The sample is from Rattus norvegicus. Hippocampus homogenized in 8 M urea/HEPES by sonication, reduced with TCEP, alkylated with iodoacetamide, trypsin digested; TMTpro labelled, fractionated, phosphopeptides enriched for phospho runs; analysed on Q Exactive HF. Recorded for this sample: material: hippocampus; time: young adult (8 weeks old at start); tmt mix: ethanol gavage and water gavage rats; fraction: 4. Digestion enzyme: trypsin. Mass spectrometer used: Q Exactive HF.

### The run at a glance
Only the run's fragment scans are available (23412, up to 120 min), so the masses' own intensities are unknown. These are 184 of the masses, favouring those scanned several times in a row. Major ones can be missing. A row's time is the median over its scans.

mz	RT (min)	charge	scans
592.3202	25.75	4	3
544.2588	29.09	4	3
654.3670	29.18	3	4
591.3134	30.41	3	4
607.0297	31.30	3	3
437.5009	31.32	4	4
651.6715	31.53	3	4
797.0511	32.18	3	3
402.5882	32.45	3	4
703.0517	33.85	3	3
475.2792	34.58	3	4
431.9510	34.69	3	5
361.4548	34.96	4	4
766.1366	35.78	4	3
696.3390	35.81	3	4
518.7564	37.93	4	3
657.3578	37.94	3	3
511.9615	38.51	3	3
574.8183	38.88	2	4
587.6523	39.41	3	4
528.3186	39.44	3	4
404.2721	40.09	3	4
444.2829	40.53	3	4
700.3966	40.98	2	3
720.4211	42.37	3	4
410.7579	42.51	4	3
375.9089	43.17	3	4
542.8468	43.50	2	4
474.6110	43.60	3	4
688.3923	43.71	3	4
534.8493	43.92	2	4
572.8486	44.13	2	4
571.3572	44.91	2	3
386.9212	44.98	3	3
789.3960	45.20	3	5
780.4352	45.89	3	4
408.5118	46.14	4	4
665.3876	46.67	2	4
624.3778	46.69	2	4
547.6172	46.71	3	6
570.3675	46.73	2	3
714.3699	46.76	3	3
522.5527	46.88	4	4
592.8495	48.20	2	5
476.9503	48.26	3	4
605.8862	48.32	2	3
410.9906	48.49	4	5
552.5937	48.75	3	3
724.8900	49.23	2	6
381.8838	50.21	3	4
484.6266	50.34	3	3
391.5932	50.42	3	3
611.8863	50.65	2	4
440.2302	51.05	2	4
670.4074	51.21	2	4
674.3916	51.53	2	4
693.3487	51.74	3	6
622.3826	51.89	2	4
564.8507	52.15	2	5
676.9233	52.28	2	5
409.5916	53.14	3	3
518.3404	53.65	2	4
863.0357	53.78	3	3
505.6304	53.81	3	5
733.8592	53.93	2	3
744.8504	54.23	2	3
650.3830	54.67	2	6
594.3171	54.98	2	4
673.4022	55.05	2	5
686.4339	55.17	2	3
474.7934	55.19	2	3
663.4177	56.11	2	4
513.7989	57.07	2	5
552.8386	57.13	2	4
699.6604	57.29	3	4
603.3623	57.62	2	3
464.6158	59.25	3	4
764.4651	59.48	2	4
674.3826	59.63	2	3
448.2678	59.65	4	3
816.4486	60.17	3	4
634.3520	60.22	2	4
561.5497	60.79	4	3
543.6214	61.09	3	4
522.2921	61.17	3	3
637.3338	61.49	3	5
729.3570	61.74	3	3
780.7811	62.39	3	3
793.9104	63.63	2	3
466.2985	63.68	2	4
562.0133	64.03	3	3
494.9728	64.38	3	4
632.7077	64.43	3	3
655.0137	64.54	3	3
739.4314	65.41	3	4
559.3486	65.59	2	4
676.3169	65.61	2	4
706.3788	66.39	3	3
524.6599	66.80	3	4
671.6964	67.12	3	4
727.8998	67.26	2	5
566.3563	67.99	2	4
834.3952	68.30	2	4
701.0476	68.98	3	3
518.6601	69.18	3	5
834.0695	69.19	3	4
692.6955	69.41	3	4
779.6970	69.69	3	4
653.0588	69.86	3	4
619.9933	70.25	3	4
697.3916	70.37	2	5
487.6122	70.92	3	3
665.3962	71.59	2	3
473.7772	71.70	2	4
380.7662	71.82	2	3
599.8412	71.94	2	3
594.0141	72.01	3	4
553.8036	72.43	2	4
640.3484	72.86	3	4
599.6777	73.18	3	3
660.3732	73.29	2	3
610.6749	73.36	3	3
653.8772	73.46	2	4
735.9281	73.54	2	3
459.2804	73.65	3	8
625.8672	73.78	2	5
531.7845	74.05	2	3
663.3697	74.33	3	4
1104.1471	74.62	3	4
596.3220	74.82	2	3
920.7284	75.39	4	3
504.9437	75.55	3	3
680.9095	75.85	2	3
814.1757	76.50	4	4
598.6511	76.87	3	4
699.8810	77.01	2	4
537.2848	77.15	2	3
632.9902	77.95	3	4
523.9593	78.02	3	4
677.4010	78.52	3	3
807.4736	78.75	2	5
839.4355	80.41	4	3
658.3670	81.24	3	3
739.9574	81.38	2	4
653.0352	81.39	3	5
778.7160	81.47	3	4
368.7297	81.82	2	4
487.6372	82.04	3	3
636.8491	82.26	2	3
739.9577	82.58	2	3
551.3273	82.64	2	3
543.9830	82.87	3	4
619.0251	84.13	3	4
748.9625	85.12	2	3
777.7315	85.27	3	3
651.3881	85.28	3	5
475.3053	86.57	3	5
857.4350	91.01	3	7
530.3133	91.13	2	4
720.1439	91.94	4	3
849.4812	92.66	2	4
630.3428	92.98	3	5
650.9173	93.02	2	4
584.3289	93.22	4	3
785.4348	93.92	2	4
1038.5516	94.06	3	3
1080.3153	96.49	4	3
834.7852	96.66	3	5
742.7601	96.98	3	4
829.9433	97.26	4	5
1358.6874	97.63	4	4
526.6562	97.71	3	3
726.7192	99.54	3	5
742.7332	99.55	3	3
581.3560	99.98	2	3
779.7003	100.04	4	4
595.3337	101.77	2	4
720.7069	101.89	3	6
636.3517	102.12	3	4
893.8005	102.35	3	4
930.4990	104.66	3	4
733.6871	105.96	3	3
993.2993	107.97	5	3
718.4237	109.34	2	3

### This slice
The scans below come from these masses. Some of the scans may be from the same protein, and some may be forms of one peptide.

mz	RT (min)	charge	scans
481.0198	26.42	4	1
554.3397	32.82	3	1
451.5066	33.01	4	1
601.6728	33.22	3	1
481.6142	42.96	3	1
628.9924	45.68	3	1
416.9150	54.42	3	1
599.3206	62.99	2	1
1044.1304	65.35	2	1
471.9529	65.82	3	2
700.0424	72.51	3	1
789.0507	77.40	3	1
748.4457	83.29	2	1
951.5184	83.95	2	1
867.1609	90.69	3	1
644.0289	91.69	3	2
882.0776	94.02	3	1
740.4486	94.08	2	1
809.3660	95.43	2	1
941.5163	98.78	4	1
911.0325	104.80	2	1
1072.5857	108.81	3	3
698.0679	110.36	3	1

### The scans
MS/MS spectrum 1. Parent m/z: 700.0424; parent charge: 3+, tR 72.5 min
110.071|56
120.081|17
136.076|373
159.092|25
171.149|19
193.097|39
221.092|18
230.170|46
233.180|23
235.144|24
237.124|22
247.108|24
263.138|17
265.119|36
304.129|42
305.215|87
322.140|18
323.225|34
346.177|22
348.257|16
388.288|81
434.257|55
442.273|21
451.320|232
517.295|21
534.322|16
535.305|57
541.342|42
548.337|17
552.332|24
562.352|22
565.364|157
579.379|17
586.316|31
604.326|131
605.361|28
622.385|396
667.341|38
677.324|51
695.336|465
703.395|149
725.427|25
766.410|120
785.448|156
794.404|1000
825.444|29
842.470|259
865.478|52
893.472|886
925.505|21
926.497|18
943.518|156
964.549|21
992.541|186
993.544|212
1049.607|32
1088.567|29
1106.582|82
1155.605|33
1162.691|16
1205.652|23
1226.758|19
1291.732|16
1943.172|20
Suggested sequence: (tmtpro)-ETC(cam)VVVYTGYGNK(tmtpro)
Confidence: confident, 99%
Alternatives: none found
Source protein: Survival motor neuron protein (Smn1, O35876)
Identified fragments:
ion	m/z
y1	451.32
y2	565.36
y3	622.39
y4	785.45
y5	842.47
y6	943.52
y7	1106.58
y8	1205.65
b1	434.26
b2	535.31
b3	695.34
b4	794.40
b5	893.47
b6	992.54
b7	1155.61
y2-NH3	548.34
y3-NH3	605.36
y5-NH3	825.44
y6-H2O	925.51
y6-NH3	926.50
y7-H2O	1088.57
b2-H2O	517.30
b3-H2O	677.32
a3	667.34
a4	766.41
a5	865.48
a6	964.55
int GY-CO	193.10
int GY	221.09
int VY-CO	235.14
int YT-CO	237.12
int YT-H2O	247.11
int VY	263.14
int YT	265.12
int YTG-H2O	304.13
int YTG	322.14
imm Y	136.08
intact tag	305.22
b6 M+1	993.54
Probably co-isolated: (tmtpro)-HVPSPLNLEEVQK(tmtpro)/3 at m/z 700.08, with b2 541.34, y2 579.38, b4 725.43, b7 1049.61, b8 1162.69, b9 1291.73

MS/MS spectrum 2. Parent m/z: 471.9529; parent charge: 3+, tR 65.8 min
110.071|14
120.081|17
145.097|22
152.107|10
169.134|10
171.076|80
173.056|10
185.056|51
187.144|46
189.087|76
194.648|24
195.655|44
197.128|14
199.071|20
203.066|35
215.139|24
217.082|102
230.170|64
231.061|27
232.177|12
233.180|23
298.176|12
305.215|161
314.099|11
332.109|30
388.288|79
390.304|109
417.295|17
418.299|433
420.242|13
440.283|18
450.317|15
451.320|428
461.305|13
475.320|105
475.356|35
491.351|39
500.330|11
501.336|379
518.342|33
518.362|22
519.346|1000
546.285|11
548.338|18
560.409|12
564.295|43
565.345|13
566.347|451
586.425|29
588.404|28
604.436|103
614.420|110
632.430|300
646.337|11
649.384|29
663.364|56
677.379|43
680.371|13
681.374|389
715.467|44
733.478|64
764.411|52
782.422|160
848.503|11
Suggested sequence: (tmtpro)-ITITN(deam)DK(tmtpro)
Confidence: confident, 99%
Alternatives: none found
Source protein: Heat shock cognate 71 kDa protein (Hspa8, P63018) (or a close relative)
Identified fragments:
ion	m/z
y1	451.32
y2	566.35
y3	681.37
y4	782.42
b1	418.30
b2	519.35
b3	632.43
b4	733.48
b5	848.50
y2-H2O	548.34
y3-H2O	663.36
y4-H2O	764.41
b2-H2O	501.34
b3-H2O	614.42
b4-H2O	715.47
a1	390.30
a2	491.35
a3	604.44
int TI-CO	187.14
int TN(deam)-CO	189.09
int TI-H2O	197.13
int TN(deam)-H2O	199.07
int N(deam)D-CO	203.07
int TI	215.14
int TN(deam)	217.08
int N(deam)D	231.06
int TN(deam)D-H2O	314.10
int TN(deam)D	332.11
intact tag	305.22

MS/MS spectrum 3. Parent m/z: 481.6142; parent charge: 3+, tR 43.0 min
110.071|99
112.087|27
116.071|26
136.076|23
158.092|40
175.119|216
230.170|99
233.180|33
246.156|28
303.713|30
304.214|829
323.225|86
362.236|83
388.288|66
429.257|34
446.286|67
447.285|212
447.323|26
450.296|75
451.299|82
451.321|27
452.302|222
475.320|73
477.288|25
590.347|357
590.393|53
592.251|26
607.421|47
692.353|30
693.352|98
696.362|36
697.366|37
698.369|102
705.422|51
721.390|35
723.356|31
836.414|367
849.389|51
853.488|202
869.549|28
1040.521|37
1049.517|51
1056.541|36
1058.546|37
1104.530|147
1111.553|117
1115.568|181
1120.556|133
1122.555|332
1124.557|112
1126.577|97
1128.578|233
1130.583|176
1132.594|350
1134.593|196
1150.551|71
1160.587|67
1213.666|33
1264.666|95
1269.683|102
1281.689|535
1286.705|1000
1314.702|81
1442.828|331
Suggested sequence: (tmtpro)-GIDMDK(tmtpro)R
Confidence: confident, 99%
Alternatives: none found
Source protein: Polynucleotide 5'-hydroxyl-kinase NOL9 (Nol9, A0A8I5YBW7)
Identified fragments:
ion	m/z
y1	175.12
y2	607.42
y2²⁺	304.21
y4	853.49
b1	362.24
b2	475.32
b3	590.35
b4	721.39
b5	836.41
y1-NH3	158.09
y2-NH3	590.39
y3-NH3	705.42
a2	447.32
precursor	1442.83
imm R-NH3	112.09

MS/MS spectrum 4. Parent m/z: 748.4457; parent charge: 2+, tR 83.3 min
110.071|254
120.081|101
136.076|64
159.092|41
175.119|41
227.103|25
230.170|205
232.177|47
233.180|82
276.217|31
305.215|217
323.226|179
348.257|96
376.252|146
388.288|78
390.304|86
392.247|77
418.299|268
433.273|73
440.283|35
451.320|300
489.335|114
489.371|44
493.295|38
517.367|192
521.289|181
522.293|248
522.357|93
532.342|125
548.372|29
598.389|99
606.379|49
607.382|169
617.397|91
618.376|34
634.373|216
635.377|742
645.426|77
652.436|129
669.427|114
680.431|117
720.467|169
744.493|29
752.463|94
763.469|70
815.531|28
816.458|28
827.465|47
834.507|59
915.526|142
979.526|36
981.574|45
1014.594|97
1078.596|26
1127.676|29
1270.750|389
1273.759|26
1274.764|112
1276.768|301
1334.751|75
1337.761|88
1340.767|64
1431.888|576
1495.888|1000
Suggested sequence: (tmtpro)-LVYM(ox)AFK(tmtpro)
Confidence: confident, 99%
Alternatives: none found
Source protein: Dihydropyrimidinase-related protein 2 (Dpysl2, P47942)
Identified fragments:
ion	m/z
y1	451.32
y2	598.39
y3	669.43
y4	816.46
y5	979.53
y6	1078.60
b1	418.30
b2	517.37
b3	680.43
b4	827.47
y4-CH4SO	752.46
y5-CH4SO	915.53
y6-CH4SO	1014.59
b4-CH4SO	763.47
b5-CH4SO	834.51
b6-CH4SO	981.57
a1	390.30
a2	489.37
a3	652.44
precursor	1495.89
imm F	120.08
imm Y	136.08
intact tag	305.22

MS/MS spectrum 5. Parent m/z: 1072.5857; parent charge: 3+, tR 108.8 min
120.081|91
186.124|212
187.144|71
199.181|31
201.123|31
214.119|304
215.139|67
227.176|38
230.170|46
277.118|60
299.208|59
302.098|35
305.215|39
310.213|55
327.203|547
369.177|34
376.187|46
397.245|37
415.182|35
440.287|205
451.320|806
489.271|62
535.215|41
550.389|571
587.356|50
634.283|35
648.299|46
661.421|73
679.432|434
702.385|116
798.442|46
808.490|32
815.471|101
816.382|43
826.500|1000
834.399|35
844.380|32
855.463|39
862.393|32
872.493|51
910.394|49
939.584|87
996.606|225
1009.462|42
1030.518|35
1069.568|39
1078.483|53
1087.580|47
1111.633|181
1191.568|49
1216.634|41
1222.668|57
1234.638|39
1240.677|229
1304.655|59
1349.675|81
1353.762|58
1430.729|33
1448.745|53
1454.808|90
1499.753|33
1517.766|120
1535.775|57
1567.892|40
Suggested sequence: NVLIFDLGGGTFDVSILTIEDGIFEVK(tmtpro)
Confidence: confident, 99%
Alternatives: none found
Source protein: Heat shock cognate 71 kDa protein (Hspa8, P63018) (or a close relative)
Identified fragments:
ion	m/z
y1	451.32
y2	550.39
y3	679.43
y4	826.50
y5	939.58
y6	996.61
y7	1111.63
y8	1240.68
y9	1353.76
y10	1454.81
y11	1567.89
b2	214.12
b3	327.20
b4	440.29
b5	587.36
b6	702.39
b7	815.47
b8	872.49
b11	1087.58
b12	1234.64
b13	1349.68
b14	1448.75
b15	1535.78
y3-H2O	661.42
y4-H2O	808.49
y8-H2O	1222.67
b7-NH3	798.44
b8-NH3	855.46
b11-H2O	1069.57
b12-H2O	1216.63
b14-H2O	1430.73
b15-H2O	1517.77
a2	186.12
a3	299.21
int LT-CO	187.14
int LI-CO	199.18
int SI	201.12
int LT	215.14
int LI	227.18
int FE	277.12
int EDG	302.10
int IFD	376.19
int IEDG	415.18
int LIFD	489.27
imm F	120.08
intact tag	305.22

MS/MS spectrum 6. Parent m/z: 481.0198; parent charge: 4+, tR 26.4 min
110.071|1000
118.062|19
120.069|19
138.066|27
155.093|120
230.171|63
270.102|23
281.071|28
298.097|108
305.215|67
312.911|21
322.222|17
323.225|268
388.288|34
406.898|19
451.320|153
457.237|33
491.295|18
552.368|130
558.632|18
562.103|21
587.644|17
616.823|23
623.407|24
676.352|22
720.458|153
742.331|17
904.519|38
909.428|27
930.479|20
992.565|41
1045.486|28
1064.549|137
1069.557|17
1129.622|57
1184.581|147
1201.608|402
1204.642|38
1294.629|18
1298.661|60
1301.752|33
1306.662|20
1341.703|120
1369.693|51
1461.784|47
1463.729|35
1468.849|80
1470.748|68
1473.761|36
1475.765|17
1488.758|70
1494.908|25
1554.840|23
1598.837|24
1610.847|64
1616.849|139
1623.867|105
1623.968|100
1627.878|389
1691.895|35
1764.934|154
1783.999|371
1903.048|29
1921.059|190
Suggested sequence: (tmtpro)-HC(cam)QSLRDPATK(tmtpro)
Confidence: confident, 99%
Alternatives: none found
Source protein: Katanin p60 ATPase-containing subunit A-like 1 (Katnal1, Q5XIK7)
Identified fragments:
ion	m/z
y1	451.32
y2	552.37
y3	623.41
y4	720.46
b5	930.48
b7	1201.61
b8	1298.66
b9	1369.69
b9³⁺	457.24
b10	1470.75
y9-H2O	1301.75
y10-H2O	1461.78
b6-NH3	1069.56
b7-NH3	1184.58
b9-H2O²⁺	676.35
a9	1341.70
precursor	1921.06
imm H	110.07
intact tag	305.22

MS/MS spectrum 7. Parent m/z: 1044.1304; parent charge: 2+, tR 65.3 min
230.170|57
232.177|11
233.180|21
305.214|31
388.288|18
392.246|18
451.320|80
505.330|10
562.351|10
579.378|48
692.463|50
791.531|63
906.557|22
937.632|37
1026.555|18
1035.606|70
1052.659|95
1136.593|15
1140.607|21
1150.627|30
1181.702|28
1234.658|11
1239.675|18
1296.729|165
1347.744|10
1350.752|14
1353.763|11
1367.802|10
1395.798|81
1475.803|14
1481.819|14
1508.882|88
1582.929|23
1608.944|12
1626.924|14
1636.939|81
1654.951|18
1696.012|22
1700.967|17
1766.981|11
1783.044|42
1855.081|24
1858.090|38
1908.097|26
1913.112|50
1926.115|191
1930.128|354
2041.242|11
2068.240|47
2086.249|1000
Suggested sequence: (tmtpro)-SLK(tmtpro)DEDVLQK(tmtpro)
Confidence: confident, 99%
Alternatives: none found
Source protein: Very-long-chain enoyl-CoA reductase (Tecr, Q64232)
Identified fragments:
ion	m/z
y1	451.32
y2	579.38
y3	692.46
y4	791.53
y5	906.56
y6	1035.61
y7	1150.63
y8	1582.93
y9	1696.01
b1	392.25
b2	505.33
b3	937.63
b4	1052.66
b5	1181.70
b6	1296.73
b7	1395.80
b8	1508.88
b9	1636.94
y2-NH3	562.35
a7	1367.80
a9	1608.94
intact tag	305.21

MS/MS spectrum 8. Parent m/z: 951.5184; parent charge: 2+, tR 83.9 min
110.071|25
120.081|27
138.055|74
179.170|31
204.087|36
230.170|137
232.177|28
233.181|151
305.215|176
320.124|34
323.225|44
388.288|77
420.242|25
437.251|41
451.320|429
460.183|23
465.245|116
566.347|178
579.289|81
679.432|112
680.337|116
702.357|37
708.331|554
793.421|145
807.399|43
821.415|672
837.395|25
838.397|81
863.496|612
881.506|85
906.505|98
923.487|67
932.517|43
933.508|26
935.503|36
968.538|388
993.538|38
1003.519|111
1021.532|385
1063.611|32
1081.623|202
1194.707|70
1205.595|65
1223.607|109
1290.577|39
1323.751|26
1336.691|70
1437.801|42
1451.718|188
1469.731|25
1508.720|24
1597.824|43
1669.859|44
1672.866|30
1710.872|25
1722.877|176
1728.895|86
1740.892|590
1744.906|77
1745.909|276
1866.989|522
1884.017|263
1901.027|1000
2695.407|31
Suggested sequence: (tmtpro)-C(cam)NEIISW(ox)LDK(tmtpro)
Confidence: fairly confident, 90%
Alternatives: none found
Source protein: Heat shock cognate 71 kDa protein (Hspa8, P63018)
Identified fragments:
ion	m/z
y1	451.32
y2	566.35
y3	679.43
y4	881.51
y5	968.54
y6	1081.62
y7	1194.71
y8	1323.75
y9	1437.80
b1	465.25
b2	579.29
b3	708.33
b4	821.42
b6	1021.53
b7	1223.61
b8	1336.69
b9	1451.72
y4-H2O	863.50
y6-H2O	1063.61
b6-H2O	1003.52
b7-H2O	1205.60
a1	437.25
a3	680.34
a4	793.42
a6	993.54
intact tag	305.22

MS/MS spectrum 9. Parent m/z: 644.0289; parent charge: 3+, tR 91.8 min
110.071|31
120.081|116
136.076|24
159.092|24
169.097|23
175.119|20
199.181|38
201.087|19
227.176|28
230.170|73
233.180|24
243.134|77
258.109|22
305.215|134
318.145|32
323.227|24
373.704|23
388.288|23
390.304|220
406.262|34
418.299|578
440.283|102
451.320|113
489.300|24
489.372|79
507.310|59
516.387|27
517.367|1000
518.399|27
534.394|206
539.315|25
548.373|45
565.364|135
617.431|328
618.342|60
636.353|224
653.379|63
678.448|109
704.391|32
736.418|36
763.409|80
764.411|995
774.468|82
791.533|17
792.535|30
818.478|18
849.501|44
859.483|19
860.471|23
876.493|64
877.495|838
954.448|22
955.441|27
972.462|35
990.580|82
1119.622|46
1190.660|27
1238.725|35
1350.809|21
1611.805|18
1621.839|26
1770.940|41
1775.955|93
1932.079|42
Suggested sequence: QSLIDWNNPAIINK(tmtpro)
Confidence: tentative, 50%
Alternatives: none of these (tentative, 50%)
Source protein: Ecm29 proteasome adaptor and scaffold (Ecpas, A0A8I6A123), if the peptide is right
Identified fragments:
ion	m/z
y1	451.32
y2	565.36
y3	678.45
y4	791.53
b8-NH3	954.45
imm W	159.09
intact tag	305.22

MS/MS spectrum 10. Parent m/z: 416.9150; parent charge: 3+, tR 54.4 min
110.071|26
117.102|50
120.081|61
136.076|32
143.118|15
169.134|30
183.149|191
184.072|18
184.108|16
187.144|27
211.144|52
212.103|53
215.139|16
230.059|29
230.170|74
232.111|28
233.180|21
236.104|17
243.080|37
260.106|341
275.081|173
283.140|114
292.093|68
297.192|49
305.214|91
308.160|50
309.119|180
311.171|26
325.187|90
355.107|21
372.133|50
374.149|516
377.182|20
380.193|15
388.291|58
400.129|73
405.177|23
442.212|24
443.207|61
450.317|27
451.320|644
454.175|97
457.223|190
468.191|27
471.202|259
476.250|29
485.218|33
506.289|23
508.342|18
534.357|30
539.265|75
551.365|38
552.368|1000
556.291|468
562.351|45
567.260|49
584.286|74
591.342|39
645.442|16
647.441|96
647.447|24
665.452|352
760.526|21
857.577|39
Suggested sequence: VC(cam)NPIITK(tmtpro)
Confidence: confident, 99%
Alternatives: none found
Source protein: Heat shock cognate 71 kDa protein (Hspa8, P63018)
Identified fragments:
ion	m/z
y1	451.32
y2	552.37
y3	665.45
b2	260.11
b3	374.15
b4	471.20
b5	584.29
y2-H2O	534.36
y3-H2O	647.44
y4-H2O	760.53
y5-H2O	857.58
b4-NH3	454.18
b5-NH3	567.26
a2	232.11
a4	443.21
a5	556.29
int PI-CO	183.15
int NP-CO	184.11
int IT-CO	187.14
int PI	211.14
int NP	212.10
int IT	215.14
int C(cam)N	275.08
int NPI	325.19
int C(cam)NP	372.13
int C(cam)NPI	485.22
intact tag	305.21

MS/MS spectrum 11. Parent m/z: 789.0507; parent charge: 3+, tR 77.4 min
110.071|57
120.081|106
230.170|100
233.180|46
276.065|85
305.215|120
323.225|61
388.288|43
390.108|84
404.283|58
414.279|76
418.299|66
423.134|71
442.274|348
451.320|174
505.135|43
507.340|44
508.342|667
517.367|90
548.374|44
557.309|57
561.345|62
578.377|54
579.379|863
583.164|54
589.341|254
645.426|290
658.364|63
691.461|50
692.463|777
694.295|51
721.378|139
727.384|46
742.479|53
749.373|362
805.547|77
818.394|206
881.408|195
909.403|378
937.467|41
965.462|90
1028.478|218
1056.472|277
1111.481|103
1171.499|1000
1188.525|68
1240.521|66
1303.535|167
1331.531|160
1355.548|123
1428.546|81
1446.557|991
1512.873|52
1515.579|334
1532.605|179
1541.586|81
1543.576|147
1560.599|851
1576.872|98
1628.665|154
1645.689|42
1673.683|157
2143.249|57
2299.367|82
Suggested sequence: (tmtpro)-HFC(cam)C(cam)FDC(cam)DNILAGK(tmtpro)
Confidence: confident, 99%
Alternatives: none found
Source protein: Testin (Tes, Q2LAP6)
Identified fragments:
ion	m/z
y1	451.32
y2	508.34
y3	579.38
y4	692.46
y5	805.55
b1	442.27
b2	589.34
b3	749.37
b4	909.40
b5	1056.47
b6	1171.50
b7	1331.53
b8	1446.56
b9	1560.60
b10	1673.68
b8-H2O	1428.55
b9-NH3	1543.58
a1	414.28
a2	561.35
a3	721.38
a4	881.41
a5	1028.48
a7	1303.54
a9	1532.61
a10	1645.69
int DC(cam)	276.07
int C(cam)DN	390.11
int C(cam)FD	423.13
int DC(cam)DN	505.14
int C(cam)C(cam)FD	583.16
imm H	110.07
imm F	120.08
intact tag	305.22

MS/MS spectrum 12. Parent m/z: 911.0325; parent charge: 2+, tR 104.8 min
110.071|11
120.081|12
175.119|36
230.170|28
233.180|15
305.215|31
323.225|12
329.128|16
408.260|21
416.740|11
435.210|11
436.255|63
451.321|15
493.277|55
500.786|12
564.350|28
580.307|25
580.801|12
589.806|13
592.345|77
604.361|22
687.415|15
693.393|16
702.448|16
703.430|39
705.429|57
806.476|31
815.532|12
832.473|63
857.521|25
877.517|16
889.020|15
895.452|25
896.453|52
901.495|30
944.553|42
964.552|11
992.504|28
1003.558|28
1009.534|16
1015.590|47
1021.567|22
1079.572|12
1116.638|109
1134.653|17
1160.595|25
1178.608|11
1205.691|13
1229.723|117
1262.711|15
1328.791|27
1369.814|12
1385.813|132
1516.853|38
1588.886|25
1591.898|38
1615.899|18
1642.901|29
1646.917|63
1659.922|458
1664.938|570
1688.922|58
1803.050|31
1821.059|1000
Suggested sequence: (tmtpro)-MGVITASGLAGLLSAR
Confidence: confident, 99%
Alternatives: none found
Source protein: MICOS complex subunit (Apool, A6IV95)
Identified fragments:
ion	m/z
y1	175.12
y7	687.42
y9	857.52
y10	944.55
y11	1015.59
y12	1116.64
y13	1229.72
y14	1328.79
y15	1385.81
b1	436.26
b2	493.28
b3	592.35
b4	705.43
b5	806.48
b6	877.52
b7	964.55
b8	1021.57
b9	1134.65
b10	1205.69
b11	1262.71
b8-H2O	1003.56
a1	408.26
a3	564.35
precursor	1821.06
intact tag	305.22

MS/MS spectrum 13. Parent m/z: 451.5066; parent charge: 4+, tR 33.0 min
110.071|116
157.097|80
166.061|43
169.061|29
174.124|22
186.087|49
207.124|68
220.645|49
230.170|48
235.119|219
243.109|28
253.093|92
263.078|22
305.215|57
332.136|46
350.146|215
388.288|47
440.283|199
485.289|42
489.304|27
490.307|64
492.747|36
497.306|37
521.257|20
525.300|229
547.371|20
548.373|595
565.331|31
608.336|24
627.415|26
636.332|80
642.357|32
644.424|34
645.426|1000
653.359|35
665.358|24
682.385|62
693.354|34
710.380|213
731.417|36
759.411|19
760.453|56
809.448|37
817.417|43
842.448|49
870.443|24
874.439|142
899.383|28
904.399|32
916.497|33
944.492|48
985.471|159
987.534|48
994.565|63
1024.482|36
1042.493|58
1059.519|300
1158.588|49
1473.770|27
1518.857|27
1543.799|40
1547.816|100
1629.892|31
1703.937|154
Suggested sequence: (tmtpro)-VGQGYPHDPPK(tmtpro)
Confidence: fairly confident, 90%
Alternatives: none found
Source protein: Charged multivesicular body protein 2A (Ube2m, A0A8I5ZYZ8)
Identified fragments:
ion	m/z
y2	548.37
y3	645.43
y4	760.45
y6	994.57
b5	809.45
b8	1158.59
y3-H2O	627.42
int GQG	243.11
int PHD	350.15
imm H	110.07
intact tag	305.22

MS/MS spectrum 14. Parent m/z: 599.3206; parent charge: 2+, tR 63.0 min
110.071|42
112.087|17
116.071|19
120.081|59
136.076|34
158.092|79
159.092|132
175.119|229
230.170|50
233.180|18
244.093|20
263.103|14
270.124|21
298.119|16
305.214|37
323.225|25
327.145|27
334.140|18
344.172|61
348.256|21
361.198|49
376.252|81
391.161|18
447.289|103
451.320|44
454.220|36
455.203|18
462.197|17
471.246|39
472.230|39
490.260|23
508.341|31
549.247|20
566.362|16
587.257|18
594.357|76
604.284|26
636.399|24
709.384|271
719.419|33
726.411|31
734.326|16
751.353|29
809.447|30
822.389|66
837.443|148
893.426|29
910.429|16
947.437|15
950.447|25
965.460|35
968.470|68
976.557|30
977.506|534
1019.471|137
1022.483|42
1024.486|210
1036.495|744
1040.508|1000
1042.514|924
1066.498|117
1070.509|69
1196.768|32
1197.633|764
Suggested sequence: (tmtpro)-AAFDQWR
Confidence: confident, 99%
Alternatives: none found
Source protein: Dihydropyrimidinase-related protein 2 (Dpysl2, P47942)
Identified fragments:
ion	m/z
y1	175.12
y2	361.20
y4	604.28
y5	751.35
y6	822.39
b1	376.25
b2	447.29
b3	594.36
b4	709.38
b5	837.44
y1-NH3	158.09
y2-NH3	344.17
y3-H2O	471.25
y3-NH3	472.23
y4-NH3	587.26
y5-NH3	734.33
a1	348.26
a3	566.36
a5	809.45
precursor	1197.63
int AFD	334.14
int FDQ	391.16
int AFDQ	462.20
imm R-NH3	112.09
imm F	120.08
imm W	159.09
intact tag	305.21

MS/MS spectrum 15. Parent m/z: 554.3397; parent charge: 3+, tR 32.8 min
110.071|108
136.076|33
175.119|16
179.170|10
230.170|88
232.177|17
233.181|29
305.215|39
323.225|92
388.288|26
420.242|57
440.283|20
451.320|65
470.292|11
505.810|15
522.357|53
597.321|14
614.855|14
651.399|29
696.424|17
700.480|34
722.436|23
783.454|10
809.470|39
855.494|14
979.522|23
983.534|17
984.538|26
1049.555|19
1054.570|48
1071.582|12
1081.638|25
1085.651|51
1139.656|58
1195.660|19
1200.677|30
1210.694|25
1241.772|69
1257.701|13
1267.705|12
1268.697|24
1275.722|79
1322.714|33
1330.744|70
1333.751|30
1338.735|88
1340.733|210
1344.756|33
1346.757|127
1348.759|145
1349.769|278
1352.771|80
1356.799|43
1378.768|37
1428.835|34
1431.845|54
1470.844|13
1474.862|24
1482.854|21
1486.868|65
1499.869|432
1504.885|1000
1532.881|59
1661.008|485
Suggested sequence: (tmtpro)-DK(tmtpro)SAEAK(tmtpro)
Confidence: fairly confident, 90%
Alternatives: none found
Source protein: Testin (Tes, Q2LAP6)
Identified fragments:
ion	m/z
y1	451.32
y2	522.36
y3	651.40
y4	722.44
y5	809.47
y6	1241.77
b1	420.24
b3²⁺	470.29
b4²⁺	505.81
b5	1139.66
b6	1210.69
precursor	1661.01
intact tag	305.22

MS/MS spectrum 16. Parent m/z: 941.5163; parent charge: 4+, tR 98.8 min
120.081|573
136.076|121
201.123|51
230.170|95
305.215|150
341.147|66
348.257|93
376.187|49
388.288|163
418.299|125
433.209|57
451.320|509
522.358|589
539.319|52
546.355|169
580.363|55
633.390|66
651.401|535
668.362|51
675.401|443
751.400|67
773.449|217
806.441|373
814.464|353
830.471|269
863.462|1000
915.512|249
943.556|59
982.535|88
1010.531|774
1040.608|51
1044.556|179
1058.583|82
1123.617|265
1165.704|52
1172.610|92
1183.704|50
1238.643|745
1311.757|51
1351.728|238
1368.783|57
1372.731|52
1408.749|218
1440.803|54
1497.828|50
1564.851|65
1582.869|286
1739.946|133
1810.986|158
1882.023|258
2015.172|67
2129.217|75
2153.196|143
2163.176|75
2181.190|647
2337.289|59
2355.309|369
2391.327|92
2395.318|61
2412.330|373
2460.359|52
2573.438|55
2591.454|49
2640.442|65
Suggested sequence: (tmtpro)-LQEMGFIDIGPENK(tmtpro)PLSLQETYEAK(tmtpro)
Confidence: confident, 99%
Alternatives: none found
Source protein: Septin-10 (Septin10, Q5PQK1)
Identified fragments:
ion	m/z
y1	451.32
y2	522.36
y3	651.40
y4	814.46
y5	915.51
y6	1044.56
y7	1172.61
y9	1372.73
y11	1582.87
y12	2015.17
y13	2129.22
y15	2355.31
y16	2412.33
y18	2640.44
b1	418.30
b2	546.36
b3	675.40
b4	806.44
b5	863.46
b6	1010.53
b7	1123.62
b8	1238.64
b9	1351.73
b10	1408.75
b14	2181.19
b16	2391.33
b18	2591.45
y3-H2O	633.39
y11-H2O	1564.85
y15-H2O	2337.29
y16-NH3	2395.32
b14-H2O	2163.18
b17-H2O	2460.36
b18-H2O	2573.44
a6	982.54
a14	2153.20
precursor²⁺	1882.02
int LS	201.12
int PEN	341.15
int FID	376.19
int GFID	433.21
int PLSLQ	539.32
int PLSLQE	668.36
int PENK(tmtpro)	773.45
imm F	120.08
imm Y	136.08
intact tag	305.22

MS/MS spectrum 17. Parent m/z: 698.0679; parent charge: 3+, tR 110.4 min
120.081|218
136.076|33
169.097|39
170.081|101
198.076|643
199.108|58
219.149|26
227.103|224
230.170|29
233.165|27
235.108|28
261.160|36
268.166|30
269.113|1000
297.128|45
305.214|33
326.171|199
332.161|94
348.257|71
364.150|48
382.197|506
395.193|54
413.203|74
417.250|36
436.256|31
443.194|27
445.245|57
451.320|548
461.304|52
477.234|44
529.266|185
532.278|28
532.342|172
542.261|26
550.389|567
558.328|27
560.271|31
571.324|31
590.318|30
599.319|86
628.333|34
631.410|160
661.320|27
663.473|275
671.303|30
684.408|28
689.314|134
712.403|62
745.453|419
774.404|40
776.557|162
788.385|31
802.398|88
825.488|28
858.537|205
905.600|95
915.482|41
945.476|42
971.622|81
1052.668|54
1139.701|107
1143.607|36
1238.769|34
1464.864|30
Suggested sequence: no reliable match

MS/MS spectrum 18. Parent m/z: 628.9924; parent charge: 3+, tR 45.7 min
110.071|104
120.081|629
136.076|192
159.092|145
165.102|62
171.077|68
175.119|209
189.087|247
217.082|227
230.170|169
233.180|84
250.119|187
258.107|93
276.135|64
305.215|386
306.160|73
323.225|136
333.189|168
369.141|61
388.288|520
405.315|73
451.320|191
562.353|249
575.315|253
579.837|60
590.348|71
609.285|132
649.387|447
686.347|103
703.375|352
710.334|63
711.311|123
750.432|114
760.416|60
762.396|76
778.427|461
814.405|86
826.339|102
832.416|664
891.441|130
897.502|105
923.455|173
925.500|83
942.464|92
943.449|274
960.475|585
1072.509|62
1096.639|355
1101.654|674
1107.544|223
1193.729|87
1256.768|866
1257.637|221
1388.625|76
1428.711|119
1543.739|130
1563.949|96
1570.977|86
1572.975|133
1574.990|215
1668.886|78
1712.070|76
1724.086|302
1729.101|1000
Suggested sequence: SEK(tmtpro)EFQEQLESAR
Confidence: confident, 99%
Alternatives: none found
Source protein: Methylcrotonoyl-CoA carboxylase subunit alpha, mitochondrial (Mccc1, Q5I0C3)
Identified fragments:
ion	m/z
y1	175.12
y3	333.19
y5	575.32
y6	703.38
y7	832.42
y8	960.48
y9	1107.54
y11	1668.89
b2	217.08
b3	649.39
b4	778.43
b5	925.50
y6-NH3	686.35
y7-H2O	814.41
y8-H2O	942.46
y8-NH3	943.45
b4-H2O	760.42
a2	189.09
a4	750.43
a5	897.50
imm F	120.08
intact tag	305.22

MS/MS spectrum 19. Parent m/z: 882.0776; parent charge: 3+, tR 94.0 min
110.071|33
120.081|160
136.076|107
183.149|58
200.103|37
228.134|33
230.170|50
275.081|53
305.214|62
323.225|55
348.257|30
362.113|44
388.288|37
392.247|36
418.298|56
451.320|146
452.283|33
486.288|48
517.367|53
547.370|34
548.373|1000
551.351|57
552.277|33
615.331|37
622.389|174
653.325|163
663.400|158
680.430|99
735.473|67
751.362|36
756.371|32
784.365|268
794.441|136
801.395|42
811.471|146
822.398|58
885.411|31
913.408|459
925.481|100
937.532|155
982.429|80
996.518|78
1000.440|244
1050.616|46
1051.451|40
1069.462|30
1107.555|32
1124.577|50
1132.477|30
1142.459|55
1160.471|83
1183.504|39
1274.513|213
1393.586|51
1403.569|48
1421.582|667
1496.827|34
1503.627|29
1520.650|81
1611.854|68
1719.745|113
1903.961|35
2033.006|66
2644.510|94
Suggested sequence: (tmtpro)-SC(cam)TMESC(cam)NFVQAMMDPK(tmtpro)
Confidence: confident, 99%
Alternatives: none found
Source protein: Carnitine O-palmitoyltransferase 1, liver isoform (Cpt1a, P32198)
Identified fragments:
ion	m/z
y1	451.32
y2	548.37
y3	663.40
y4	794.44
y5	925.48
y6	996.52
y7	1124.58
b1	392.25
b2	552.28
b3	653.33
b4	784.37
b5	913.41
b6	1000.44
b7	1160.47
b8	1274.51
b9	1421.58
b10	1520.65
b12	1719.75
y7-NH3	1107.56
b6-H2O	982.43
b7-H2O	1142.46
b9-H2O	1403.57
b10-NH3	1503.63
a4	756.37
a5	885.41
a7	1132.48
a9	1393.59
int QA	200.10
int VQ	228.13
int C(cam)N	275.08
int SC(cam)N	362.11
imm F	120.08
intact tag	305.21

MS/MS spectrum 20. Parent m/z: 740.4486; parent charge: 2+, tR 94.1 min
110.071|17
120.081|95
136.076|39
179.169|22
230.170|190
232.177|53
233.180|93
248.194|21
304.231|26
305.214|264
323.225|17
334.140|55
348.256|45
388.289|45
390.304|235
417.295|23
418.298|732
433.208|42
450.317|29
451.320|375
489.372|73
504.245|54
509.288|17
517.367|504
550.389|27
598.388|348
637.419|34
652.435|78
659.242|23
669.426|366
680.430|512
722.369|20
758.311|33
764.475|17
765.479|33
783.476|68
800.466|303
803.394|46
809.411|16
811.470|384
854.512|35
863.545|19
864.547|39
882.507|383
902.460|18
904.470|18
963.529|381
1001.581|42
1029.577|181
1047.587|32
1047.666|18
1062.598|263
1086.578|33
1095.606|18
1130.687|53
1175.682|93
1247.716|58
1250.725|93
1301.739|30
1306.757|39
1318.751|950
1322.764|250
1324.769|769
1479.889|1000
Relative to scan 4, this peptide measures about 15.99 Da lighter. Recurring here: that scan's b1, b2, b3, y1, y2 and y3. Shifted by that mass: that scan's b4 to 811.47, y4 to 800.47, y5 to 963.53, y6 to 1062.60.
Suggested sequence: (tmtpro)-LVYMAFK(tmtpro)
Confidence: confident, 99%
Alternatives: none found
Source protein: Dihydropyrimidinase-related protein 2 (Dpysl2, P47942)
Identified fragments:
ion	m/z
y1	451.32
y2	598.39
y3	669.43
y4	800.47
y5	963.53
y6	1062.60
b1	418.30
b2	517.37
b3	680.43
b4	811.47
b5	882.51
b6	1029.58
a1	390.30
a2	489.37
a3	652.44
a4	783.48
a5	854.51
a6	1001.58
precursor	1479.89
imm F	120.08
imm Y	136.08
intact tag	305.21

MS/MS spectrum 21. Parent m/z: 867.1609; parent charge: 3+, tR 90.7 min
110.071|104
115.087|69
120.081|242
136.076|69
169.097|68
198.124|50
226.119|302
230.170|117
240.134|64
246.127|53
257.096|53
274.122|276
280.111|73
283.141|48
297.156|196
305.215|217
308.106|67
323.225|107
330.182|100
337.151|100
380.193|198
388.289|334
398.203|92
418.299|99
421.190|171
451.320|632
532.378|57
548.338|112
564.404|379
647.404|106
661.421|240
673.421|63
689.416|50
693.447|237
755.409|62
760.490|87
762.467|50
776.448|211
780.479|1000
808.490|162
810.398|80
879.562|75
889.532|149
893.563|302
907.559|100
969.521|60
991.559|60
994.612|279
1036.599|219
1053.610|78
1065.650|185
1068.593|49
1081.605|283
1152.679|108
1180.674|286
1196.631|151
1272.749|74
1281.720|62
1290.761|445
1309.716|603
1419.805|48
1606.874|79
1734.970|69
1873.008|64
Suggested sequence: LC(cam)FLDK(tmtpro)VEPQATISEIK(tmtpro)
Confidence: confident, 99%
Alternatives: none found
Source protein: Very-long-chain enoyl-CoA reductase (Tecr, Q64232)
Identified fragments:
ion	m/z
y1	451.32
y2	564.40
y3	693.45
y4	780.48
y5	893.56
y6	994.61
y7	1065.65
y9	1290.76
y10	1419.81
b2	274.12
b3	421.19
b6	1081.61
b7	1180.67
b8	1309.72
y4-H2O	762.47
y9-H2O	1272.75
a2	246.13
a6	1053.61
a7	1152.68
a8	1281.72
int PQ-CO	198.12
int PQ	226.12
int C(cam)F-CO	280.11
int PQA	297.16
int C(cam)F	308.11
int PQAT	398.20
int K(tmtpro)V	532.38
int DK(tmtpro)	548.34
int DK(tmtpro)V	647.40
int LDK(tmtpro)	661.42
int LDK(tmtpro)V	760.49
int DK(tmtpro)VE	776.45
int FLDK(tmtpro)	808.49
imm F	120.08
intact tag	305.22

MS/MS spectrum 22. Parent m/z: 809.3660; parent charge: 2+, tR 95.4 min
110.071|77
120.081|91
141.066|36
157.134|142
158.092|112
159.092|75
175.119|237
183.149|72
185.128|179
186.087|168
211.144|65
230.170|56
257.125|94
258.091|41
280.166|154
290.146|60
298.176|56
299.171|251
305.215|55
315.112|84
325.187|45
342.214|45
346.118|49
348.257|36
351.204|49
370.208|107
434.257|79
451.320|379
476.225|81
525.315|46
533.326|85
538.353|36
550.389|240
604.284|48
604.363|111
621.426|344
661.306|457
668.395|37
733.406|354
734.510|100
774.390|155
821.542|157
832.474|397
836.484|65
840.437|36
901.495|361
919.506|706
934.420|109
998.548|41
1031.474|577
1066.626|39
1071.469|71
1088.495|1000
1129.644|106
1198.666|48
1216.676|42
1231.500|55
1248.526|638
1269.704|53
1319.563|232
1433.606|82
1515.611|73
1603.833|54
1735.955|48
Suggested sequence: no reliable match

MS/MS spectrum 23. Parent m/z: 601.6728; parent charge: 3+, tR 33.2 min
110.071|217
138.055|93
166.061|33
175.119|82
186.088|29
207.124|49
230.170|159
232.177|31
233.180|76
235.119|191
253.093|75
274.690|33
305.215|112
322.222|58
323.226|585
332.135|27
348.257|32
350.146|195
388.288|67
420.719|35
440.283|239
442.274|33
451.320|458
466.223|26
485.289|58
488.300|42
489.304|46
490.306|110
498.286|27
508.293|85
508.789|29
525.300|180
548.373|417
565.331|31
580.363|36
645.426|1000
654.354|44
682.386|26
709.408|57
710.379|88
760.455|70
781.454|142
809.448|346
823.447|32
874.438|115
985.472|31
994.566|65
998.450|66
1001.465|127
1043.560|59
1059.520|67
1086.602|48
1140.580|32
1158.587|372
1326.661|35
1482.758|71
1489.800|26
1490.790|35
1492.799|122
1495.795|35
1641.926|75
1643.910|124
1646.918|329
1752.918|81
The same neutral mass as scan 13, in a different charge state and at about the same time. The peaks in common include that scan's b5, b8, y2, y3, y4 and y6.
Suggested sequence: (tmtpro)-VGQGYPHDPPK(tmtpro)
Confidence: confident, 98%
Alternatives: none found
Source protein: Charged multivesicular body protein 2A (Ube2m, A0A8I5ZYZ8)
Identified fragments:
ion	m/z
y1	451.32
y2	548.37
y2²⁺	274.69
y3	645.43
y4	760.46
y6	994.57
b5	809.45
b7	1043.56
b8	1158.59
b8-H2O	1140.58
a5	781.45
int PHD	350.15
imm H	110.07
intact tag	305.22

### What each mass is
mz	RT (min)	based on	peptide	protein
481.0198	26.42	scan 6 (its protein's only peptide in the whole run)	(tmtpro)-HC(cam)QSLRDPATK(tmtpro)	Katnal1 (rests on one peptide)
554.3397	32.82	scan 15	(tmtpro)-DK(tmtpro)SAEAK(tmtpro)	Tes
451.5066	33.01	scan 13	(tmtpro)-VGQGYPHDPPK(tmtpro)	Ube2m
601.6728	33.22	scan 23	(tmtpro)-VGQGYPHDPPK(tmtpro)	Ube2m
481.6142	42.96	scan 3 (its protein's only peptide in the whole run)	(tmtpro)-GIDMDK(tmtpro)R	Nol9 (rests on one peptide)
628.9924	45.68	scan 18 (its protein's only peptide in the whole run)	SEK(tmtpro)EFQEQLESAR	Mccc1 (rests on one peptide)
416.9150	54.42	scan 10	VC(cam)NPIITK(tmtpro)	Hspa8
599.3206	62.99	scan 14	(tmtpro)-AAFDQWR	Dpysl2
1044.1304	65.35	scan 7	(tmtpro)-SLK(tmtpro)DEDVLQK(tmtpro)	Tecr
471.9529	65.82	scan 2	(tmtpro)-ITITN(deam)DK(tmtpro)	Hspa8 (or a close relative)
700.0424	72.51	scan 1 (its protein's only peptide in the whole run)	(tmtpro)-ETC(cam)VVVYTGYGNK(tmtpro)	Smn1 (rests on one peptide)
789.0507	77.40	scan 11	(tmtpro)-HFC(cam)C(cam)FDC(cam)DNILAGK(tmtpro)	Tes
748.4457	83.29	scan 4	(tmtpro)-LVYM(ox)AFK(tmtpro)	Dpysl2
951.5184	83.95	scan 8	(tmtpro)-C(cam)NEIISW(ox)LDK(tmtpro)	Hspa8
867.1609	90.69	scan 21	LC(cam)FLDK(tmtpro)VEPQATISEIK(tmtpro)	Tecr
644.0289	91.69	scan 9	QSLIDWNNPAIINK(tmtpro) (uncertain)	Ecpas, if the peptide is right
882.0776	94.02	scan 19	(tmtpro)-SC(cam)TMESC(cam)NFVQAMMDPK(tmtpro)	Cpt1a
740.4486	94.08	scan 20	(tmtpro)-LVYMAFK(tmtpro)	Dpysl2
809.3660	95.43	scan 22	no label	-
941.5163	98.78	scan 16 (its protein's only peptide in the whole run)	(tmtpro)-LQEMGFIDIGPENK(tmtpro)PLSLQETYEAK(tmtpro)	Septin10 (rests on one peptide)
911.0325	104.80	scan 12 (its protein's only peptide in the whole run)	(tmtpro)-MGVITASGLAGLLSAR	Apool (rests on one peptide)
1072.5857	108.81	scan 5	NVLIFDLGGGTFDVSILTIEDGIFEVK(tmtpro)	Hspa8 (or a close relative)
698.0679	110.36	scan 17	no label	-

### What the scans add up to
- Scans 2, 5, 8 and 10: 4 peptides of Heat shock cognate 71 kDa protein (Hspa8, P63018). These scans cover residues 194-220, 501-507, 574-583 and 602-609 of its 646 residues. 2 of the peptides could also come from a close relative.
- Scans 4, 14 and 20: 2 peptides of Dihydropyrimidinase-related protein 2 (Dpysl2, P47942). These scans cover residues 118-124 and 165-171 of its 572 residues.
- Scans 7 and 21: 2 peptides of Very-long-chain enoyl-CoA reductase (Tecr, Q64232). These scans cover residues 17-33 and 58-67 of its 308 residues.
- Scans 11 and 15: 2 peptides of Testin (Tes, Q2LAP6). These scans cover residues 222-228 and 323-336 of its 419 residues.